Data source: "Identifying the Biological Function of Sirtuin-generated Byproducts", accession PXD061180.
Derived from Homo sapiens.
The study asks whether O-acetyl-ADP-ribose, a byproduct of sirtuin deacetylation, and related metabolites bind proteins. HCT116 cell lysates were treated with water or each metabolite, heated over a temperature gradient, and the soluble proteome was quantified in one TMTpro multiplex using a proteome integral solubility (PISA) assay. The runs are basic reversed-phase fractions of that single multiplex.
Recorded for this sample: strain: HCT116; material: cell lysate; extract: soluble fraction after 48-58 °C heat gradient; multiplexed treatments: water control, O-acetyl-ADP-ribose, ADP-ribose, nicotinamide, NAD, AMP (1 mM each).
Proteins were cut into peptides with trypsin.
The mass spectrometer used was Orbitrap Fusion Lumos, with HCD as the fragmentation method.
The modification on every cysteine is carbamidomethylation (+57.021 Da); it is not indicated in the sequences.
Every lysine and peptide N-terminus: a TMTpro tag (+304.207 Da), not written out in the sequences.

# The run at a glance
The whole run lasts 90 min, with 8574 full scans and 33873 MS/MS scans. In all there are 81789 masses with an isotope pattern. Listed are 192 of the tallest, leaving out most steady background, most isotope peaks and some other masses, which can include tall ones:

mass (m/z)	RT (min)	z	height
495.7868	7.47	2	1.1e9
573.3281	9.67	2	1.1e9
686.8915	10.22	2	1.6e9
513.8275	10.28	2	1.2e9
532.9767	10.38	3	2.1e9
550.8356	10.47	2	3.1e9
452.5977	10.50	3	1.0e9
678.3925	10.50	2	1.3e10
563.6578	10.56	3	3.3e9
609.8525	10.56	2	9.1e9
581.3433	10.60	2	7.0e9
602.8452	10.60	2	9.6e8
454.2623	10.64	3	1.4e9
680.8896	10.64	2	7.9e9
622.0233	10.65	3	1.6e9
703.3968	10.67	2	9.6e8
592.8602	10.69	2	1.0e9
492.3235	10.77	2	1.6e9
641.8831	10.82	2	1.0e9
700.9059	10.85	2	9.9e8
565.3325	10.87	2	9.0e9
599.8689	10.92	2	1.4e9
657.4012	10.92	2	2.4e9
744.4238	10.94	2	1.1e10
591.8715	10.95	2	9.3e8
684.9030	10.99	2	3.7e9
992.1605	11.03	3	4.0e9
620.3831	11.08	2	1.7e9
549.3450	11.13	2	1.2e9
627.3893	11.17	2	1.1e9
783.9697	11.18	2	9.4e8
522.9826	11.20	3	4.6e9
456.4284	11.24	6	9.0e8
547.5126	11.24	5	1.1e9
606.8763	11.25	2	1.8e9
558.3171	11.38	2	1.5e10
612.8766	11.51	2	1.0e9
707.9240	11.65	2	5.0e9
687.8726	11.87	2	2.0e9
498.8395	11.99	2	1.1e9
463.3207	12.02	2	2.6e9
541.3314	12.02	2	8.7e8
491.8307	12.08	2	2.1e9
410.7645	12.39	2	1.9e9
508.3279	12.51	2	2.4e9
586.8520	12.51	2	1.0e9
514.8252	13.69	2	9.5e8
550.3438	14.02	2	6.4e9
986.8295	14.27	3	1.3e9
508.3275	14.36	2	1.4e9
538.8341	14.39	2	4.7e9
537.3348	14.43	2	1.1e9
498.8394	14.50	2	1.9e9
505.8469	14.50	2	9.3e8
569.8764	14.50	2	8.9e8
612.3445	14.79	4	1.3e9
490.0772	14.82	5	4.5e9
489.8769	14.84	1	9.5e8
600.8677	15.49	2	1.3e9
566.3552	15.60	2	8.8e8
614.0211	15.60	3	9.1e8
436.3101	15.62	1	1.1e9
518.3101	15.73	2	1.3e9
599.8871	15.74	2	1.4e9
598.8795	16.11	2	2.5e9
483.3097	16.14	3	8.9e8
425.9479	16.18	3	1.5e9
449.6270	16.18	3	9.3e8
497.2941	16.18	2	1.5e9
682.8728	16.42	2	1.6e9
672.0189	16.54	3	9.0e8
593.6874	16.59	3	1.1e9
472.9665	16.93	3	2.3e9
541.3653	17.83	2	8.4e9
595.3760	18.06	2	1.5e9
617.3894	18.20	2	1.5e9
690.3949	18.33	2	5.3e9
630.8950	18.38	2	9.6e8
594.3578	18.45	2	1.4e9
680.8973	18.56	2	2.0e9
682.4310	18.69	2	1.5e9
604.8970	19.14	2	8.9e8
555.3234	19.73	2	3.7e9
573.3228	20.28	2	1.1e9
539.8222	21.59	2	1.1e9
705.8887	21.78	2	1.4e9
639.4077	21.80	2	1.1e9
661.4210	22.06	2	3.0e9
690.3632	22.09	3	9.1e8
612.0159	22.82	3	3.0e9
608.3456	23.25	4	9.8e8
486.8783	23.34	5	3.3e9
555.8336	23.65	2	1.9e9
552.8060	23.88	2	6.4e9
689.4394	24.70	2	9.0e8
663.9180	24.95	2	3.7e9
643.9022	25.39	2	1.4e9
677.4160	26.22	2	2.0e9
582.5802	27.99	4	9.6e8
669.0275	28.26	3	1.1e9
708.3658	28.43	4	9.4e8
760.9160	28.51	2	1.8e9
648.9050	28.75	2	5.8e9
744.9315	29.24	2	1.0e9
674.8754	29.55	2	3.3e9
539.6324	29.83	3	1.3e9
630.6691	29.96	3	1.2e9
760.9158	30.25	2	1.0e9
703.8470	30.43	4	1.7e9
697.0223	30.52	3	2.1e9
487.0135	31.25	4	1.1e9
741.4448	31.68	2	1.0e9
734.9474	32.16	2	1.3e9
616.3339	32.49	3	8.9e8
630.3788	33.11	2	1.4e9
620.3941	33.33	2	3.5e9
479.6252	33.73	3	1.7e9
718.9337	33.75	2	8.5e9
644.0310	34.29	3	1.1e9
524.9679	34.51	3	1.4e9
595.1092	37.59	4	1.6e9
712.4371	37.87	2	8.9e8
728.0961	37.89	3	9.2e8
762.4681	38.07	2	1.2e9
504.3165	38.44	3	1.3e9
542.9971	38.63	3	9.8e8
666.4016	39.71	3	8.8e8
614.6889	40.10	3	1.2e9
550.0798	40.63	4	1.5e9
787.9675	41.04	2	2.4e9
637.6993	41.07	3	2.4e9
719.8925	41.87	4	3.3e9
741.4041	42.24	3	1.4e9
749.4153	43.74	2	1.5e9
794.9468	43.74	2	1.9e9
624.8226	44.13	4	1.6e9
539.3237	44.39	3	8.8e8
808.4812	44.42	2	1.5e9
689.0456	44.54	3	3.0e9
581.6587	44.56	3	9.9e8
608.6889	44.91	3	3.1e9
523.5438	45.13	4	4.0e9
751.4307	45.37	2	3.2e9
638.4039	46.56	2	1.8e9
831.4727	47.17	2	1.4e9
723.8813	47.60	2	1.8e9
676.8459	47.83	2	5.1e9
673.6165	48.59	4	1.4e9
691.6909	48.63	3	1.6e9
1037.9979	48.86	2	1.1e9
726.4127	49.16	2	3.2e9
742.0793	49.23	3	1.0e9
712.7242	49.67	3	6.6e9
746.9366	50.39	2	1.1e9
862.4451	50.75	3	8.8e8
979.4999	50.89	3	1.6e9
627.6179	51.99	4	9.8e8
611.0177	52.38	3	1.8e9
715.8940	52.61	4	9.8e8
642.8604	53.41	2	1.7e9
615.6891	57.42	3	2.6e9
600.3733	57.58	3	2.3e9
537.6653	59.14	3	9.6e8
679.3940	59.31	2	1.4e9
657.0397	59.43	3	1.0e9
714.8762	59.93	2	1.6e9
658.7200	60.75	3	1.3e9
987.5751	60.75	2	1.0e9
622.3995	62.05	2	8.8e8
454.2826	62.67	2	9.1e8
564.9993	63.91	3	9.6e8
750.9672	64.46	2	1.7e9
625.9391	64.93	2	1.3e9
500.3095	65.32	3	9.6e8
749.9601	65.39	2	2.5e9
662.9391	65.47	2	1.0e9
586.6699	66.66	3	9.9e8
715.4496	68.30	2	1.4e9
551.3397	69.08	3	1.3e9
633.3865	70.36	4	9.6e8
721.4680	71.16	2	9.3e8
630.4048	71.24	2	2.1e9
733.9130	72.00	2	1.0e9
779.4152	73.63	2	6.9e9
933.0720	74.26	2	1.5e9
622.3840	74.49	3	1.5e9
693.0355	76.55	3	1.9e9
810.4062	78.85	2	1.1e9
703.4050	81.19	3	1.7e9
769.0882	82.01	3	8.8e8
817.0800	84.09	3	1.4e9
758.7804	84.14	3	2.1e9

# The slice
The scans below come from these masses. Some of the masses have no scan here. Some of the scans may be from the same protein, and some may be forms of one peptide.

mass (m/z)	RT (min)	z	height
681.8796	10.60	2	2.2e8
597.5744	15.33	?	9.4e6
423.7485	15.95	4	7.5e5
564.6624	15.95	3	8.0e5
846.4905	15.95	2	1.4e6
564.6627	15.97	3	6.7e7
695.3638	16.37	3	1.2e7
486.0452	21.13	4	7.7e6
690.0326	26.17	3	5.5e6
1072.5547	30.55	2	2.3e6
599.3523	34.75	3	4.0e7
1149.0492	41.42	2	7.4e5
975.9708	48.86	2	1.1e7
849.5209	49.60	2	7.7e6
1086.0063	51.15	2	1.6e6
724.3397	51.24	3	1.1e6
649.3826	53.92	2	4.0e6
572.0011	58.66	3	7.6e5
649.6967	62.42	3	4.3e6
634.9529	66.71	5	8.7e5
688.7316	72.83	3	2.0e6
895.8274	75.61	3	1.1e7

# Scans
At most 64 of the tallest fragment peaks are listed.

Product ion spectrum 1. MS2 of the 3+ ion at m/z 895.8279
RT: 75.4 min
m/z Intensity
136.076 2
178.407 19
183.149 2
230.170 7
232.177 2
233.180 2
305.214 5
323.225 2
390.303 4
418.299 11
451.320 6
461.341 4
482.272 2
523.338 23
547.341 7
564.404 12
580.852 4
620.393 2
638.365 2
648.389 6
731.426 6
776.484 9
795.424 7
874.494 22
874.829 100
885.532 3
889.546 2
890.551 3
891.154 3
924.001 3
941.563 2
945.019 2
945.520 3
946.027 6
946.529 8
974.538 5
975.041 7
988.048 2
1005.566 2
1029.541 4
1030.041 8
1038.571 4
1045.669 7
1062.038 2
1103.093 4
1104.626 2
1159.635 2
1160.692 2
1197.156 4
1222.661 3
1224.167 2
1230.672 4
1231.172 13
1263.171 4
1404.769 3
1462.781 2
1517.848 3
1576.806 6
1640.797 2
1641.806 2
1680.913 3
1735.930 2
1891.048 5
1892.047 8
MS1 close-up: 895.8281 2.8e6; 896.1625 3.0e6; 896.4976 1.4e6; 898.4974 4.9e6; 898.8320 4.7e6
Assigned peaks: 136.076 = immonium Y, 305.214 = intact tag, 390.303 = a1, 418.299 = b1, 451.320 = y1, 482.272 = DIRP internal, 523.338 = y6^2+, 547.341 = b2, 564.404 = y2, 580.852 = y7^2+, 620.393 = a3, 638.365 = y8^2+, 648.389 = b3, 731.426 = b4-CH4SO, 776.484 = y4, 795.424 = b4, 874.494 = precursor-CH4SO^3+, 941.563 = b6-CH4SO, 946.027 = y13^2+, 946.529 = y13^2+ iso1, 1005.566 = b6, 1045.669 = y6, 1104.626 = b7-CH4SO, 1160.692 = y7, 1404.769 = y9, 1517.848 = y10, 1576.806 = b11-CH4SO, 1640.797 = b11, 1641.806 = b11 iso1, 1680.913 = y11, 1891.048 = y13, 1892.047 = y13 iso1
Likeliest peptide: LETM[Oxidation]PLYLEDDIRPDIK
Certainty: 99%
Source protein: Stearoyl-CoA desaturase (SCD, O00767)

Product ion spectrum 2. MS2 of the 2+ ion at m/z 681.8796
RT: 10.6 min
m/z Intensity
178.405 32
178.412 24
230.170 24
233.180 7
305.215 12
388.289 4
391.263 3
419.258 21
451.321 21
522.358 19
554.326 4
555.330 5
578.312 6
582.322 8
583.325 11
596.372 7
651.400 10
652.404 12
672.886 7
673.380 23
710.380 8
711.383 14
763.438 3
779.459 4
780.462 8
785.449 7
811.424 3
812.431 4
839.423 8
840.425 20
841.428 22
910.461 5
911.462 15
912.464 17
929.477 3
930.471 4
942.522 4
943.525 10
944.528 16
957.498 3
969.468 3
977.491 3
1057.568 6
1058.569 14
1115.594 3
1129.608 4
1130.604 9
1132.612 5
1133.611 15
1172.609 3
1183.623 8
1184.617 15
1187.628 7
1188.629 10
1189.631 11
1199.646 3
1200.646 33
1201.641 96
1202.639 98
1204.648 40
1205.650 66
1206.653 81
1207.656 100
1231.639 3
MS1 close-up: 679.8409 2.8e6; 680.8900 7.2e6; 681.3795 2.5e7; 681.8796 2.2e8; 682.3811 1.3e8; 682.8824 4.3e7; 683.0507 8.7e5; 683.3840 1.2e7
Assigned peaks: 305.215 = intact tag, 451.321 = y1, 578.312 = b3, 596.372 = y2-H2O, 672.886 = precursor-H2O^2+, 785.449 = y4, 957.498 = y6
Likeliest peptide: TGDGNYK
Certainty: 85%
Source protein: Stearoyl-CoA desaturase (SCD, O00767)

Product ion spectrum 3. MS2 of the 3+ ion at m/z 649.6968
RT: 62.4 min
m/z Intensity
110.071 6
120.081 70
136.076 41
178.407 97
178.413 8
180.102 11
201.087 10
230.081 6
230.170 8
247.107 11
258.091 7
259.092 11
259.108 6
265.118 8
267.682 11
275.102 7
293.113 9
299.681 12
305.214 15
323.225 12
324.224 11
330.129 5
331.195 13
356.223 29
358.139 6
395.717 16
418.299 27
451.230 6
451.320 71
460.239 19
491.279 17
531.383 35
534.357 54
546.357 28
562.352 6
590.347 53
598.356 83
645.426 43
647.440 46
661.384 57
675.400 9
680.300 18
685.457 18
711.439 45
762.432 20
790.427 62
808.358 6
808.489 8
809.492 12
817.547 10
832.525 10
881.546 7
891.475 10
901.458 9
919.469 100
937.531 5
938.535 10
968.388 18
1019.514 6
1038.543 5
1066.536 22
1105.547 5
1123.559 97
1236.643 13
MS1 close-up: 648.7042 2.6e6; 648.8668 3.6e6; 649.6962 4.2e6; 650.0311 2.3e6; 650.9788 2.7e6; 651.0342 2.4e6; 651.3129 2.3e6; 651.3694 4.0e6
Assigned peaks: 120.081 = immonium F, 201.087 = AE internal, 259.092 = EE internal, 267.682 = y2-CH4SO^2+, 299.681 = y2^2+, 305.214 = intact tag, 324.224 = y3-CH4SO^2+, 330.129 = AEE internal, 356.223 = y3^2+, 451.320 = y1, 491.279 = b2, 534.357 = y2-CH4SO, 562.352 = a3, 590.347 = b3, 598.356 = y2, 647.440 = y3-CH4SO, 661.384 = b4, 711.439 = y3, 762.432 = a5, 790.427 = b5, 817.547 = y5-CH4SO, 881.546 = y5, 891.475 = a6, 901.458 = b6-H2O, 919.469 = b6, 1038.543 = a7, 1066.536 = b7, 1105.547 = b8-H2O, 1123.559 = b8, 1236.643 = b9
Likeliest peptide: GEVAEEFGIIM[Oxidation]K
Certainty: 99%
Source protein: Ubiquitin carboxyl-terminal hydrolase 8 (USP8, P40818)

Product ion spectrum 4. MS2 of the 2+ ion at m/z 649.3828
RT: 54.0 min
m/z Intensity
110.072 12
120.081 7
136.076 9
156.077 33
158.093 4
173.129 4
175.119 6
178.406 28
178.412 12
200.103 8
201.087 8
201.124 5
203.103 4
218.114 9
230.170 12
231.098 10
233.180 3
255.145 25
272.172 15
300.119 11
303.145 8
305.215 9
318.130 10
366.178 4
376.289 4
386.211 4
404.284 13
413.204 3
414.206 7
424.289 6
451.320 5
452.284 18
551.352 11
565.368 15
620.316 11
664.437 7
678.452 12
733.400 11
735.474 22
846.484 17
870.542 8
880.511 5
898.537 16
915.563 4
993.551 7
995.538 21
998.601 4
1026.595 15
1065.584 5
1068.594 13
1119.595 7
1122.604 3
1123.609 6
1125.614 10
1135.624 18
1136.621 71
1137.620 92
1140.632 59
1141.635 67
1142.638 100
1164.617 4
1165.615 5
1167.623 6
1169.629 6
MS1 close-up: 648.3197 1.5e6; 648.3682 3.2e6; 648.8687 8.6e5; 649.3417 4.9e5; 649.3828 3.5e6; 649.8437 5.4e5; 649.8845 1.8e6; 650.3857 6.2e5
Assigned peaks: 120.081 = immonium F, 136.076 = immonium Y, 158.093 = y1-NH3, 175.119 = y1, 255.145 = y2-NH3, 272.172 = y2, 305.215 = intact tag, 424.289 = a1, 452.284 = b1, 565.368 = b2, 620.316 = y5, 678.452 = b3, 733.400 = y6, 735.474 = b4, 846.484 = y7, 870.542 = a5, 898.537 = b5, 998.601 = a6, 1026.595 = b6
Likeliest peptide: FLLGYQPR
Certainty: 99%
Source protein: Transcription elongation factor SPT6 (SUPT6H, Q7KZ85)

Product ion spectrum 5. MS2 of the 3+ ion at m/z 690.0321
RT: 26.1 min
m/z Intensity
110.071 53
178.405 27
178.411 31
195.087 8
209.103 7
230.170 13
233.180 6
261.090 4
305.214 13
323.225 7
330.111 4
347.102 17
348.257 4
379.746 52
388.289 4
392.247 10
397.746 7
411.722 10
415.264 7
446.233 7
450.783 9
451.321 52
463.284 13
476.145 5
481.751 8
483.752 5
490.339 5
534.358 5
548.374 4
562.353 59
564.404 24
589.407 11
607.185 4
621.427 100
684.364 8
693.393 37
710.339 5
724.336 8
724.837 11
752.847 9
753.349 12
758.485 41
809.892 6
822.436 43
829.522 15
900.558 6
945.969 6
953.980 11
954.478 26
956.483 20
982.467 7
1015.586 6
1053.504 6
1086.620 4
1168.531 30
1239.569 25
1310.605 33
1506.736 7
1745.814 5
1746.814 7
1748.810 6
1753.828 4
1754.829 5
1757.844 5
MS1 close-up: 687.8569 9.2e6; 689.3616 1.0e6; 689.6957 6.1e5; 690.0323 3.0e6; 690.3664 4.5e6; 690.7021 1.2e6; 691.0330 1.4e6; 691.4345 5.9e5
Assigned peaks: 110.071 = immonium H, 195.087 = HG internal, 209.103 = AH internal, 261.090 = ME internal, 305.214 = intact tag, 347.102 = CAD internal, 379.746 = y4^2+, 392.247 = b1, 415.264 = y5^2+, 450.783 = y6^2+, 451.321 = y1, 463.284 = b2, 476.145 = ECAD internal, 534.358 = a3, 562.353 = b3, 564.404 = y2, 621.427 = y3, 684.364 = precursor-NH3^3+, 693.393 = b4, 724.336 = b11^2+, 724.837 = b11^2+ iso1, 752.847 = b12^2+, 753.349 = b12^2+ iso1, 758.485 = y4, 822.436 = b5, 829.522 = y5, 900.558 = y6, 954.478 = a6, 982.467 = b6, 1015.586 = y7, 1053.504 = b7, 1086.620 = y8, 1168.531 = b8, 1239.569 = b9, 1310.605 = b10, 1506.736 = y11
Likeliest peptide: SAVMECADAAHGLK
Certainty: 99%
Source protein: GMP reductase 2 (GMPR2, Q9P2T1)

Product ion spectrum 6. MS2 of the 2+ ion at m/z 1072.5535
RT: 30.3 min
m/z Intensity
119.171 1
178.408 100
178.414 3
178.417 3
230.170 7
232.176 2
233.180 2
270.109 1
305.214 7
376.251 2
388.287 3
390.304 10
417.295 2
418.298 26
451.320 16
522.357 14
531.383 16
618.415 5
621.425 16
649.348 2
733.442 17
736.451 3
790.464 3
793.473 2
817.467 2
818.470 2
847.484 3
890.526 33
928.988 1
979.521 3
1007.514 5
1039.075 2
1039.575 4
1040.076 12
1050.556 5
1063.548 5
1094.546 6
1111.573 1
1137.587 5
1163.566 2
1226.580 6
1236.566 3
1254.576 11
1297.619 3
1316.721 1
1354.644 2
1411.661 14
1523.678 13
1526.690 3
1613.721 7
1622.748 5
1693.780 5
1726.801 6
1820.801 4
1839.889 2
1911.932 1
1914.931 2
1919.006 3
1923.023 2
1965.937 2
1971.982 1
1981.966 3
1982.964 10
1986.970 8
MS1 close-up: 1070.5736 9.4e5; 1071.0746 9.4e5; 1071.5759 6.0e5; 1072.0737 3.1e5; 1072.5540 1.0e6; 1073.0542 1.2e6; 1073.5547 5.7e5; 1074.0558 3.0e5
Assigned peaks: 270.109 = PGD internal, 305.214 = intact tag, 390.304 = a1, 418.298 = b1, 451.320 = y1, 522.357 = y2, 531.383 = b2, 618.415 = b3, 621.425 = y3, 733.442 = b4, 736.451 = y4, 790.464 = b5, 793.473 = y5, 847.484 = b6, 890.526 = y6, 979.521 = a7, 1007.514 = b7, 1050.556 = y7, 1063.548 = precursor-H2O^2+, 1094.546 = b8, 1137.587 = y8, 1226.580 = a9, 1236.566 = b9-H2O, 1254.576 = b9, 1297.619 = y9, 1354.644 = y10, 1411.661 = y11, 1523.678 = b12, 1526.690 = y12, 1613.721 = y13, 1622.748 = b13, 1693.780 = b14, 1726.801 = y14
Likeliest peptide: IISDGGCSCPGDVAK
Certainty: 99%
Source protein: GMP reductase 2 (GMPR2, Q9P2T1)

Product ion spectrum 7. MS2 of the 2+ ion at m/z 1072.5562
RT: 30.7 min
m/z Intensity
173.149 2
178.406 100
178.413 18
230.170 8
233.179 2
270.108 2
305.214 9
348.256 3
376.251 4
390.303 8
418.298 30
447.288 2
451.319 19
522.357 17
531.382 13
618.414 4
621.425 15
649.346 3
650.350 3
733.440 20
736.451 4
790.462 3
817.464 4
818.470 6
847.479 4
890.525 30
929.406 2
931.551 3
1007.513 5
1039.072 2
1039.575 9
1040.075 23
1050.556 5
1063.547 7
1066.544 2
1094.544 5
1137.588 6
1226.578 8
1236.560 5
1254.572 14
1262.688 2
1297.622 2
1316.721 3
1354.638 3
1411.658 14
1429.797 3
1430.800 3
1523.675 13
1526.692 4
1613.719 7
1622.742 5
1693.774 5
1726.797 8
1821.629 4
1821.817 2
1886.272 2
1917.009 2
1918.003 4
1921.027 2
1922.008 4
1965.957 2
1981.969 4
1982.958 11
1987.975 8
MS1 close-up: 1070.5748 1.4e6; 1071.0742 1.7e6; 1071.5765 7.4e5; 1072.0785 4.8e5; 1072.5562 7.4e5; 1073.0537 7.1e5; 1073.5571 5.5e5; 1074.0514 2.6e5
The same precursor as scan 6 and at about the same time. Recurring here: scan 6's y7, y8, y9, y10, y11, y12, y13 and y14.
Assigned peaks: 270.108 = PGD internal, 305.214 = intact tag, 390.303 = a1, 418.298 = b1, 451.319 = y1, 522.357 = y2, 531.382 = b2, 618.414 = b3, 621.425 = y3, 733.440 = b4, 736.451 = y4, 790.462 = b5, 847.479 = b6, 890.525 = y6, 1007.513 = b7, 1050.556 = y7, 1063.547 = precursor-H2O^2+, 1066.544 = a8, 1094.544 = b8, 1137.588 = y8, 1226.578 = a9, 1236.560 = b9-H2O, 1254.572 = b9, 1297.622 = y9, 1354.638 = y10, 1411.658 = y11, 1523.675 = b12, 1526.692 = y12, 1613.719 = y13, 1622.742 = b13, 1693.774 = b14, 1726.797 = y14
Likeliest peptide: IISDGGCSCPGDVAK
Certainty: 99%
Source protein: GMP reductase 2 (GMPR2, Q9P2T1)

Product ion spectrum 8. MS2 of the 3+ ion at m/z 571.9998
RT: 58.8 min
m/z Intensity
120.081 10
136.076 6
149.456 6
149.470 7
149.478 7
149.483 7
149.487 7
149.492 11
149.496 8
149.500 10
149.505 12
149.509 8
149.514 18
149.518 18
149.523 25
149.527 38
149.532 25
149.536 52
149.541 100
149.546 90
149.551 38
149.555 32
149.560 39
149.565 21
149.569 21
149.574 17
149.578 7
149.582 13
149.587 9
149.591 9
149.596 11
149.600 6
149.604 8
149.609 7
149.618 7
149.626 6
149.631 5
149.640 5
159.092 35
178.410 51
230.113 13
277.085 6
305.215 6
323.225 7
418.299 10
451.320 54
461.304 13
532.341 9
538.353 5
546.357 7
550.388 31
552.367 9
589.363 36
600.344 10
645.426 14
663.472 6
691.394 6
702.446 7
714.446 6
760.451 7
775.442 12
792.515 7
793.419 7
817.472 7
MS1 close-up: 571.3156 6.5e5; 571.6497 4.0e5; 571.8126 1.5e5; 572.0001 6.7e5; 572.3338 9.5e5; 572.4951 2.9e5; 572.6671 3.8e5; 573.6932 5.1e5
Assigned peaks: 159.092 = immonium W, 305.215 = intact tag, 451.320 = y1, 461.304 = b2, 550.388 = y2, 589.363 = b3, 663.472 = y3, 775.442 = b4, 792.515 = y4
Likeliest peptide: GVQWM[Oxidation]ELVK
Certainty: 99%
Source protein: Sodium-dependent phosphate transporter 2 (SLC20A2, Q08357)

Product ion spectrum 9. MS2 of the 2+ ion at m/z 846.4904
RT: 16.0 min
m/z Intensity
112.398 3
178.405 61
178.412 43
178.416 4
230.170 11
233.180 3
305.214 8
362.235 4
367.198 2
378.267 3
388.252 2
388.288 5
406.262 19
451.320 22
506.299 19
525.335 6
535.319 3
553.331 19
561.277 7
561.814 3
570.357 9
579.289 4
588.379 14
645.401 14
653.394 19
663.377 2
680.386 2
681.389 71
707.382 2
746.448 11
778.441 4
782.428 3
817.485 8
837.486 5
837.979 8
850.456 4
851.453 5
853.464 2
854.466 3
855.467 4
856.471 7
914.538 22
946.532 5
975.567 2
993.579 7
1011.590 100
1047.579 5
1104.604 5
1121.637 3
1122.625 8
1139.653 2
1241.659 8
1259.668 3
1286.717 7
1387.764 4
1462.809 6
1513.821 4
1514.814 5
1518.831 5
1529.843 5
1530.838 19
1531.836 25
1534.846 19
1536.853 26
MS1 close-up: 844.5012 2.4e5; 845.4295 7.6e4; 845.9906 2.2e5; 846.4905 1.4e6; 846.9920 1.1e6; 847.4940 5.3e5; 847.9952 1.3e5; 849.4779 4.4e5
Assigned peaks: 305.214 = intact tag, 367.198 = PPAT internal, 378.267 = a1, 406.262 = b1, 451.320 = y1, 506.299 = y7^2+, 525.335 = a2, 535.319 = b2-H2O, 553.331 = b2, 561.277 = PPATGH internal, 561.814 = y8-NH3^2+, 588.379 = y2, 645.401 = y3, 653.394 = a3, 663.377 = b3-H2O, 681.389 = b3, 746.448 = y4, 778.441 = b4, 817.485 = y5, 837.486 = precursor-H2O^2+, 837.979 = precursor-NH3^2+, 914.538 = y6, 946.532 = b6, 993.579 = y7-H2O, 1011.590 = y7, 1047.579 = b7, 1104.604 = b8, 1121.637 = y8-H2O, 1122.625 = y8-NH3, 1139.653 = y8, 1241.659 = b9, 1286.717 = y9
Likeliest peptide: TFQPPATGHK
Certainty: 99%
Source protein: Gasdermin-D (GSDMD, P57764)

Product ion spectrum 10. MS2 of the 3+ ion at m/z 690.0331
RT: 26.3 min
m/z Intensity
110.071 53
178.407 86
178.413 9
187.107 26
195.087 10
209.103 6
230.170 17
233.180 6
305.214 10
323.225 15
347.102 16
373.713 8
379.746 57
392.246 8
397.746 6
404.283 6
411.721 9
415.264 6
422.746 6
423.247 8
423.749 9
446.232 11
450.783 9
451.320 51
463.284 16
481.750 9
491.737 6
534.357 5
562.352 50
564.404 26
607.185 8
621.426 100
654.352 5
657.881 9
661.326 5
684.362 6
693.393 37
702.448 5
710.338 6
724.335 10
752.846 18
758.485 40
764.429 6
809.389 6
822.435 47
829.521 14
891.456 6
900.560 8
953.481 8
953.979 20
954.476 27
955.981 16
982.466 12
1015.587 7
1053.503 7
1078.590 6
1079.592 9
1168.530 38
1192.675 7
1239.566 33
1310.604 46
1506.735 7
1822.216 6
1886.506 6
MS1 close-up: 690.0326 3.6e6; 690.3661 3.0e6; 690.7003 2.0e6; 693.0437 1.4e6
Same precursor as scan 5 and at about the same time. Recurring here: scan 5's y4, y4^2+, y5, y5^2+, y6, y6^2+, y7 and y11.
Assigned peaks: 110.071 = immonium H, 195.087 = HG internal, 209.103 = AH internal, 305.214 = intact tag, 347.102 = CAD internal, 379.746 = y4^2+, 392.246 = b1, 415.264 = y5^2+, 450.783 = y6^2+, 451.320 = y1, 463.284 = b2, 534.357 = a3, 562.352 = b3, 564.404 = y2, 621.426 = y3, 684.362 = precursor-NH3^3+, 693.393 = b4, 724.335 = b11^2+, 752.846 = b12^2+, 758.485 = y4, 809.389 = b13^2+, 822.435 = b5, 829.521 = y5, 900.560 = y6, 954.476 = a6, 982.466 = b6, 1015.587 = y7, 1053.503 = b7, 1168.530 = b8, 1239.566 = b9, 1310.604 = b10, 1506.735 = y11
Likeliest peptide: SAVMECADAAHGLK
Certainty: 99%
Source protein: GMP reductase 2 (GMPR2, Q9P2T1)

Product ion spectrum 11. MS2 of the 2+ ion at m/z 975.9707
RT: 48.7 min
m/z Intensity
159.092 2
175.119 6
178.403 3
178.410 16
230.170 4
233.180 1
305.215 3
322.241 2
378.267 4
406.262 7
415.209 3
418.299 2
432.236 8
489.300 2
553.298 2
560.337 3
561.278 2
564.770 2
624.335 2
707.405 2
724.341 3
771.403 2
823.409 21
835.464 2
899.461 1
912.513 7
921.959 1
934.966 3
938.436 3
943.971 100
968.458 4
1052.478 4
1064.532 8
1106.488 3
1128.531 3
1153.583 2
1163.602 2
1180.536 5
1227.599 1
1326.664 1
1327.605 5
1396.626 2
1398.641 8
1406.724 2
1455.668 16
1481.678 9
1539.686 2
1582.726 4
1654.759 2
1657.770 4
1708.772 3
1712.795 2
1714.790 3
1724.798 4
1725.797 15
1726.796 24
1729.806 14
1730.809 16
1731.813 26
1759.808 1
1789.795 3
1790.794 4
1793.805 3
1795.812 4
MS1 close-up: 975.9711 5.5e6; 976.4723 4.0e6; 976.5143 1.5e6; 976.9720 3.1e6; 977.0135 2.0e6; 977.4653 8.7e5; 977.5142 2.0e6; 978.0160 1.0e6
Assigned peaks: 159.092 = immonium W, 175.119 = y1, 305.215 = intact tag, 378.267 = a1, 406.262 = b1, 415.209 = y3-NH3, 432.236 = y3, 489.300 = b2-CH4SO, 553.298 = b2, 560.337 = b3-CH4SO, 561.278 = y4, 624.335 = b3, 707.405 = b4-CH4SO, 724.341 = y5, 771.403 = b4, 823.409 = y6, 835.464 = b5-CH4SO, 899.461 = b5, 938.436 = y7, 943.971 = precursor-CH4SO^2+, 1052.478 = y8, 1064.532 = b7-CH4SO, 1128.531 = b7, 1163.602 = b8-CH4SO, 1180.536 = y9, 1227.599 = b8, 1326.664 = b9-CH4SO, 1327.605 = y10, 1398.641 = y11, 1481.678 = y12-CH4SO, 1759.808 = b12-NH3
Likeliest peptide: TM[Oxidation]AFQNDVYEWAR
Certainty: 99%
Source protein: Stearoyl-CoA desaturase (SCD, O00767)

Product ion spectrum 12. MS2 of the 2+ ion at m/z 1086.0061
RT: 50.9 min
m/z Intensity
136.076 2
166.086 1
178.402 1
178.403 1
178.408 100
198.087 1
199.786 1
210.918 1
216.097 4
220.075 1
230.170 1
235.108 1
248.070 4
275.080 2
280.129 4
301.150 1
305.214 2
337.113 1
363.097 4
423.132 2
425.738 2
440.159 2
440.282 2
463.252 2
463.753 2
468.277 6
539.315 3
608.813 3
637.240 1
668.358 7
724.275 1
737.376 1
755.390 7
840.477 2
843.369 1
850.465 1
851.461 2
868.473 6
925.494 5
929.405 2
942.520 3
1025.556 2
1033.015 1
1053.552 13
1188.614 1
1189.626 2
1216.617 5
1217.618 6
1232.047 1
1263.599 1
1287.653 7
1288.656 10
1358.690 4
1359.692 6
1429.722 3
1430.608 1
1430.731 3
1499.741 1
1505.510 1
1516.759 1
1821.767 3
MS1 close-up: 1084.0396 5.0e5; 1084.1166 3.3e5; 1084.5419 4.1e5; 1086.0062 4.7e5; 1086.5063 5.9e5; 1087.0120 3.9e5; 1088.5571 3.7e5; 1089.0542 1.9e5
Assigned peaks: 136.076 = immonium Y, 166.086 = y1, 280.129 = y2, 301.150 = AAAS internal, 305.214 = intact tag, 423.132 = y3-NH3, 440.159 = y3, 440.282 = a1, 468.277 = b1, 539.315 = b2, 637.240 = y5-H2O, 668.358 = b3, 724.275 = y6-H2O, 737.376 = b4-H2O, 755.390 = b4, 840.477 = a5, 850.465 = b5-H2O, 868.473 = b5, 925.494 = b6, 1025.556 = a7, 1053.552 = b7, 1188.614 = a8, 1189.626 = a8 iso1, 1216.617 = b8, 1217.618 = b8 iso1, 1287.653 = b9, 1288.656 = b9 iso1, 1358.690 = b10, 1359.692 = b10 iso1, 1429.722 = b11, 1430.731 = b11 iso1, 1499.741 = b12-NH3, 1516.759 = b12
Likeliest peptide: YAESLGQYAAASQSCNF
Certainty: 99%
Source protein: N-alpha-acetyltransferase 25, NatB auxiliary subunit (NAA25, Q14CX7)

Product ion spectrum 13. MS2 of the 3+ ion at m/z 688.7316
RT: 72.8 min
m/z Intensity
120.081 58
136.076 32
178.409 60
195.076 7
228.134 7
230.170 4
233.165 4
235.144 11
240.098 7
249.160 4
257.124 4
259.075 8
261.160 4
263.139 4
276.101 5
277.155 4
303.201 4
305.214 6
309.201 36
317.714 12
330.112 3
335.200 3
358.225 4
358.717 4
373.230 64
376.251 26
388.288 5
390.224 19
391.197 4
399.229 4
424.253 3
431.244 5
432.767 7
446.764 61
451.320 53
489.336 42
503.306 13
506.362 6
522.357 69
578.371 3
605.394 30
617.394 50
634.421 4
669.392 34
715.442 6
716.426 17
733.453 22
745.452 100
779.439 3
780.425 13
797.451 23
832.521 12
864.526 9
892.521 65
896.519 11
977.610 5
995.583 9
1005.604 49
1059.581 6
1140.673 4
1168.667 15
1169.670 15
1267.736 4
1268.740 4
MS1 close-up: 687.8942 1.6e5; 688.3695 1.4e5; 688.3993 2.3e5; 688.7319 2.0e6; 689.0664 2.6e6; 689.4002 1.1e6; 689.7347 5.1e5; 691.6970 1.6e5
Assigned peaks: 120.081 = immonium F, 136.076 = immonium Y, 228.134 = VQ internal, 233.165 = FL-CO internal, 235.144 = YV-CO internal, 249.160 = LY-CO internal, 257.124 = QQ internal, 261.160 = FL internal, 263.139 = YV internal, 276.101 = QM[Oxidation] internal, 277.155 = LY internal, 303.201 = y3-CH4SO^2+, 305.214 = intact tag, 335.200 = y3^2+, 376.251 = b1, 391.197 = YVQ internal, 399.229 = y4^2+, 451.320 = y1, 489.336 = b2, 522.357 = y2, 605.394 = y3-CH4SO, 617.394 = b3, 669.392 = y3, 733.453 = y4-CH4SO, 745.452 = b4, 779.439 = y4-H2O, 780.425 = y4-NH3, 797.451 = y4, 832.521 = y5-CH4SO, 864.526 = a5, 892.521 = b5, 896.519 = y5, 977.610 = a6, 995.583 = y6-CH4SO, 1005.604 = b6, 1059.581 = y6, 1140.673 = a7, 1168.667 = b7, 1169.670 = b7 iso1, 1267.736 = b8, 1268.740 = b8 iso1
Likeliest peptide: ALQQFLYVQM[Oxidation]AK
Certainty: 99%
Source protein: Transcription elongation factor SPT6 (SUPT6H, Q7KZ85)

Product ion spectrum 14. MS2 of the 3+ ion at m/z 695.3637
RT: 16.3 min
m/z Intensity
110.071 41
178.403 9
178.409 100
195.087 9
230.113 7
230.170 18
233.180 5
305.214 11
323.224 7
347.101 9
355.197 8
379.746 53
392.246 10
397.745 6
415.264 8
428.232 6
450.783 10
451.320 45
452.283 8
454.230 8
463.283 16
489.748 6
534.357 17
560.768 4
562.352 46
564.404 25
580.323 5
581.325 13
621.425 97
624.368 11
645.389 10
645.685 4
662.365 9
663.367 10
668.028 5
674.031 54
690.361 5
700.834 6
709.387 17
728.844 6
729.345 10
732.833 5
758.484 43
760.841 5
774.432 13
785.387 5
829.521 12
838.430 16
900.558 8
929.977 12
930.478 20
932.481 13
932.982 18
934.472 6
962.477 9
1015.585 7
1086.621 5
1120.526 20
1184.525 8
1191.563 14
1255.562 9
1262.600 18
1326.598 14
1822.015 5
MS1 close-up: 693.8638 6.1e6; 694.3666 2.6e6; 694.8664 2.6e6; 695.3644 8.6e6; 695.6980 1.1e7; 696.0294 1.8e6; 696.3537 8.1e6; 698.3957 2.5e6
Against scan 10, the neutral mass is about 15.99 Da heavier. Recurring here: scan 10's y3, y4, y4^2+, y5, y5^2+, y6, y6^2+ and y7. Shifted by that mass: scan 10's b4 to 709.387, b5 to 838.430, b8 to 1184.525, b9 to 1255.562, b10 to 1326.598.
Assigned peaks: 110.071 = immonium H, 195.087 = HG internal, 305.214 = intact tag, 347.101 = CAD internal, 379.746 = y4^2+, 392.246 = b1, 415.264 = y5^2+, 450.783 = y6^2+, 451.320 = y1, 463.283 = b2, 534.357 = a3, 562.352 = b3, 564.404 = y2, 621.425 = y3, 645.389 = b4-CH4SO, 674.031 = precursor-CH4SO^3+, 709.387 = b4, 758.484 = y4, 760.841 = b12^2+, 774.432 = b5-CH4SO, 829.521 = y5, 838.430 = b5, 900.558 = y6, 1015.585 = y7, 1086.621 = y8, 1120.526 = b8-CH4SO, 1184.525 = b8, 1191.563 = b9-CH4SO, 1255.562 = b9, 1262.600 = b10-CH4SO, 1326.598 = b10
Likeliest peptide: SAVM[Oxidation]ECADAAHGLK
Certainty: 99%
Source protein: GMP reductase 2 (GMPR2, Q9P2T1)

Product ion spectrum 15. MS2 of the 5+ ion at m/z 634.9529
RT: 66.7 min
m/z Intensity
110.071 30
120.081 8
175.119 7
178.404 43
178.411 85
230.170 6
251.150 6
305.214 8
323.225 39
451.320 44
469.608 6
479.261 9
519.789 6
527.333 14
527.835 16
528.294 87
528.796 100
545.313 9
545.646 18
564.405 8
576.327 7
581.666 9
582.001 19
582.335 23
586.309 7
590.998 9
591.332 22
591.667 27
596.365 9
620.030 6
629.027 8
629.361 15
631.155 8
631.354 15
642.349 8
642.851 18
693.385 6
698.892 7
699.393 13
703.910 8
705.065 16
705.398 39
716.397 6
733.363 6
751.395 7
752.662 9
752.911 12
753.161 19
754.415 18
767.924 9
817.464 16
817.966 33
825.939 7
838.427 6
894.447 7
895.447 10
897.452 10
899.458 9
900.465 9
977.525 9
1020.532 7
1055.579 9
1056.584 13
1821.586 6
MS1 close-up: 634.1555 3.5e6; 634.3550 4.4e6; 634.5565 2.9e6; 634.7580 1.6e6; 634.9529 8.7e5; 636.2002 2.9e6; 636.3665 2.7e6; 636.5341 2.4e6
Assigned peaks: no ion series assigned
Likeliest peptide: unassigned

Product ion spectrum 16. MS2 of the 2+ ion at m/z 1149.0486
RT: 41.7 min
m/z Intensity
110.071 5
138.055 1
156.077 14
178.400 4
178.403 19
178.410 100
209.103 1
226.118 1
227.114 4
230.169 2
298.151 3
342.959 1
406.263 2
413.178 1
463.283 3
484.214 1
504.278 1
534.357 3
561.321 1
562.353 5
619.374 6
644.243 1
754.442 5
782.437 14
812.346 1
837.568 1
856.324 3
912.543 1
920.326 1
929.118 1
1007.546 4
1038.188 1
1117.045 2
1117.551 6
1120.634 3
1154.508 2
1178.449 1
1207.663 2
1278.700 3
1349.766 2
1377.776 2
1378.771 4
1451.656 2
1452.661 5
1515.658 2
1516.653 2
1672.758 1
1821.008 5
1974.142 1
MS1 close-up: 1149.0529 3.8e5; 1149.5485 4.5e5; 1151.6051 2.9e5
Assigned peaks: 110.071 = immonium H, 156.077 = y1, 209.103 = y2-H2O, 227.114 = y2, 298.151 = y3, 406.263 = b1, 413.178 = y4, 463.283 = b2, 484.214 = y5, 534.357 = a3, 562.353 = b3, 619.374 = b4, 644.243 = y6, 754.442 = a5, 782.437 = b5, 856.324 = y8-CH4SO, 920.326 = y8, 1007.546 = b7, 1117.045 = precursor-CH4SO^2+, 1120.634 = b8, 1207.663 = b9, 1278.700 = b10, 1349.766 = a11, 1377.776 = b11, 1378.771 = b11 iso1, 1451.656 = y14-CH4SO, 1515.658 = y14, 1516.653 = y14 iso1
Likeliest peptide: TGVGYPQLSAVM[Oxidation]ECADAAH
Certainty: 99%
Source protein: GMP reductase 2 (GMPR2, Q9P2T1)

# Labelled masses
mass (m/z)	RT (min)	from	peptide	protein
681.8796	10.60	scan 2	TGDGNYK	SCD
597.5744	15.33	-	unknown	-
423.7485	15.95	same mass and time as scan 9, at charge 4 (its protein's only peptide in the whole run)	TFQPPATGHK	GSDMD (rests on one peptide)
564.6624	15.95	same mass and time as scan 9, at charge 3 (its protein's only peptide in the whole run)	TFQPPATGHK	GSDMD (rests on one peptide)
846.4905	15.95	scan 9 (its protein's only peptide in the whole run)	TFQPPATGHK	GSDMD (rests on one peptide)
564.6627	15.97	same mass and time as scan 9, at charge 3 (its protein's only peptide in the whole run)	TFQPPATGHK	GSDMD (rests on one peptide)
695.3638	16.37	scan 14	SAVM[Oxidation]ECADAAHGLK	GMPR2
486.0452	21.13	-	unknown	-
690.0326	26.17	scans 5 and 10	SAVMECADAAHGLK	GMPR2
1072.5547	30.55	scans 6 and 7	IISDGGCSCPGDVAK	GMPR2
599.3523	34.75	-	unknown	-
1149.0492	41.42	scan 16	TGVGYPQLSAVM[Oxidation]ECADAAH	GMPR2
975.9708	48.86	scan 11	TM[Oxidation]AFQNDVYEWAR	SCD
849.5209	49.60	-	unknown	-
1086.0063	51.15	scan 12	YAESLGQYAAASQSCNF	NAA25
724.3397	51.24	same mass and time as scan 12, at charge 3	YAESLGQYAAASQSCNF	NAA25
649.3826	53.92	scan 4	FLLGYQPR	SUPT6H
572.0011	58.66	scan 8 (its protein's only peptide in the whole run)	GVQWM[Oxidation]ELVK	SLC20A2 (rests on one peptide)
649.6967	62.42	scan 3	GEVAEEFGIIM[Oxidation]K	USP8
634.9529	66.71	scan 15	unknown	-
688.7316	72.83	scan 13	ALQQFLYVQM[Oxidation]AK	SUPT6H
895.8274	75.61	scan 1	LETM[Oxidation]PLYLEDDIRPDIK	SCD

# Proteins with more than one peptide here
- Scans 1, 2 and 11: 3 peptides of Stearoyl-CoA desaturase (SCD, O00767). These scans cover residues 35-51, 143-155 and 351-357 of its 359 residues.
- Scans 4 and 13: 2 peptides of Transcription elongation factor SPT6 (SUPT6H, Q7KZ85). These scans cover residues 716-727 and 1472-1479 of its 1726 residues.
- Scans 5, 6, 7, 10, 14 and 16: 3 peptides of GMP reductase 2 (GMPR2, Q9P2T1). These scans cover residues 192-213 and 216-230 of its 348 residues.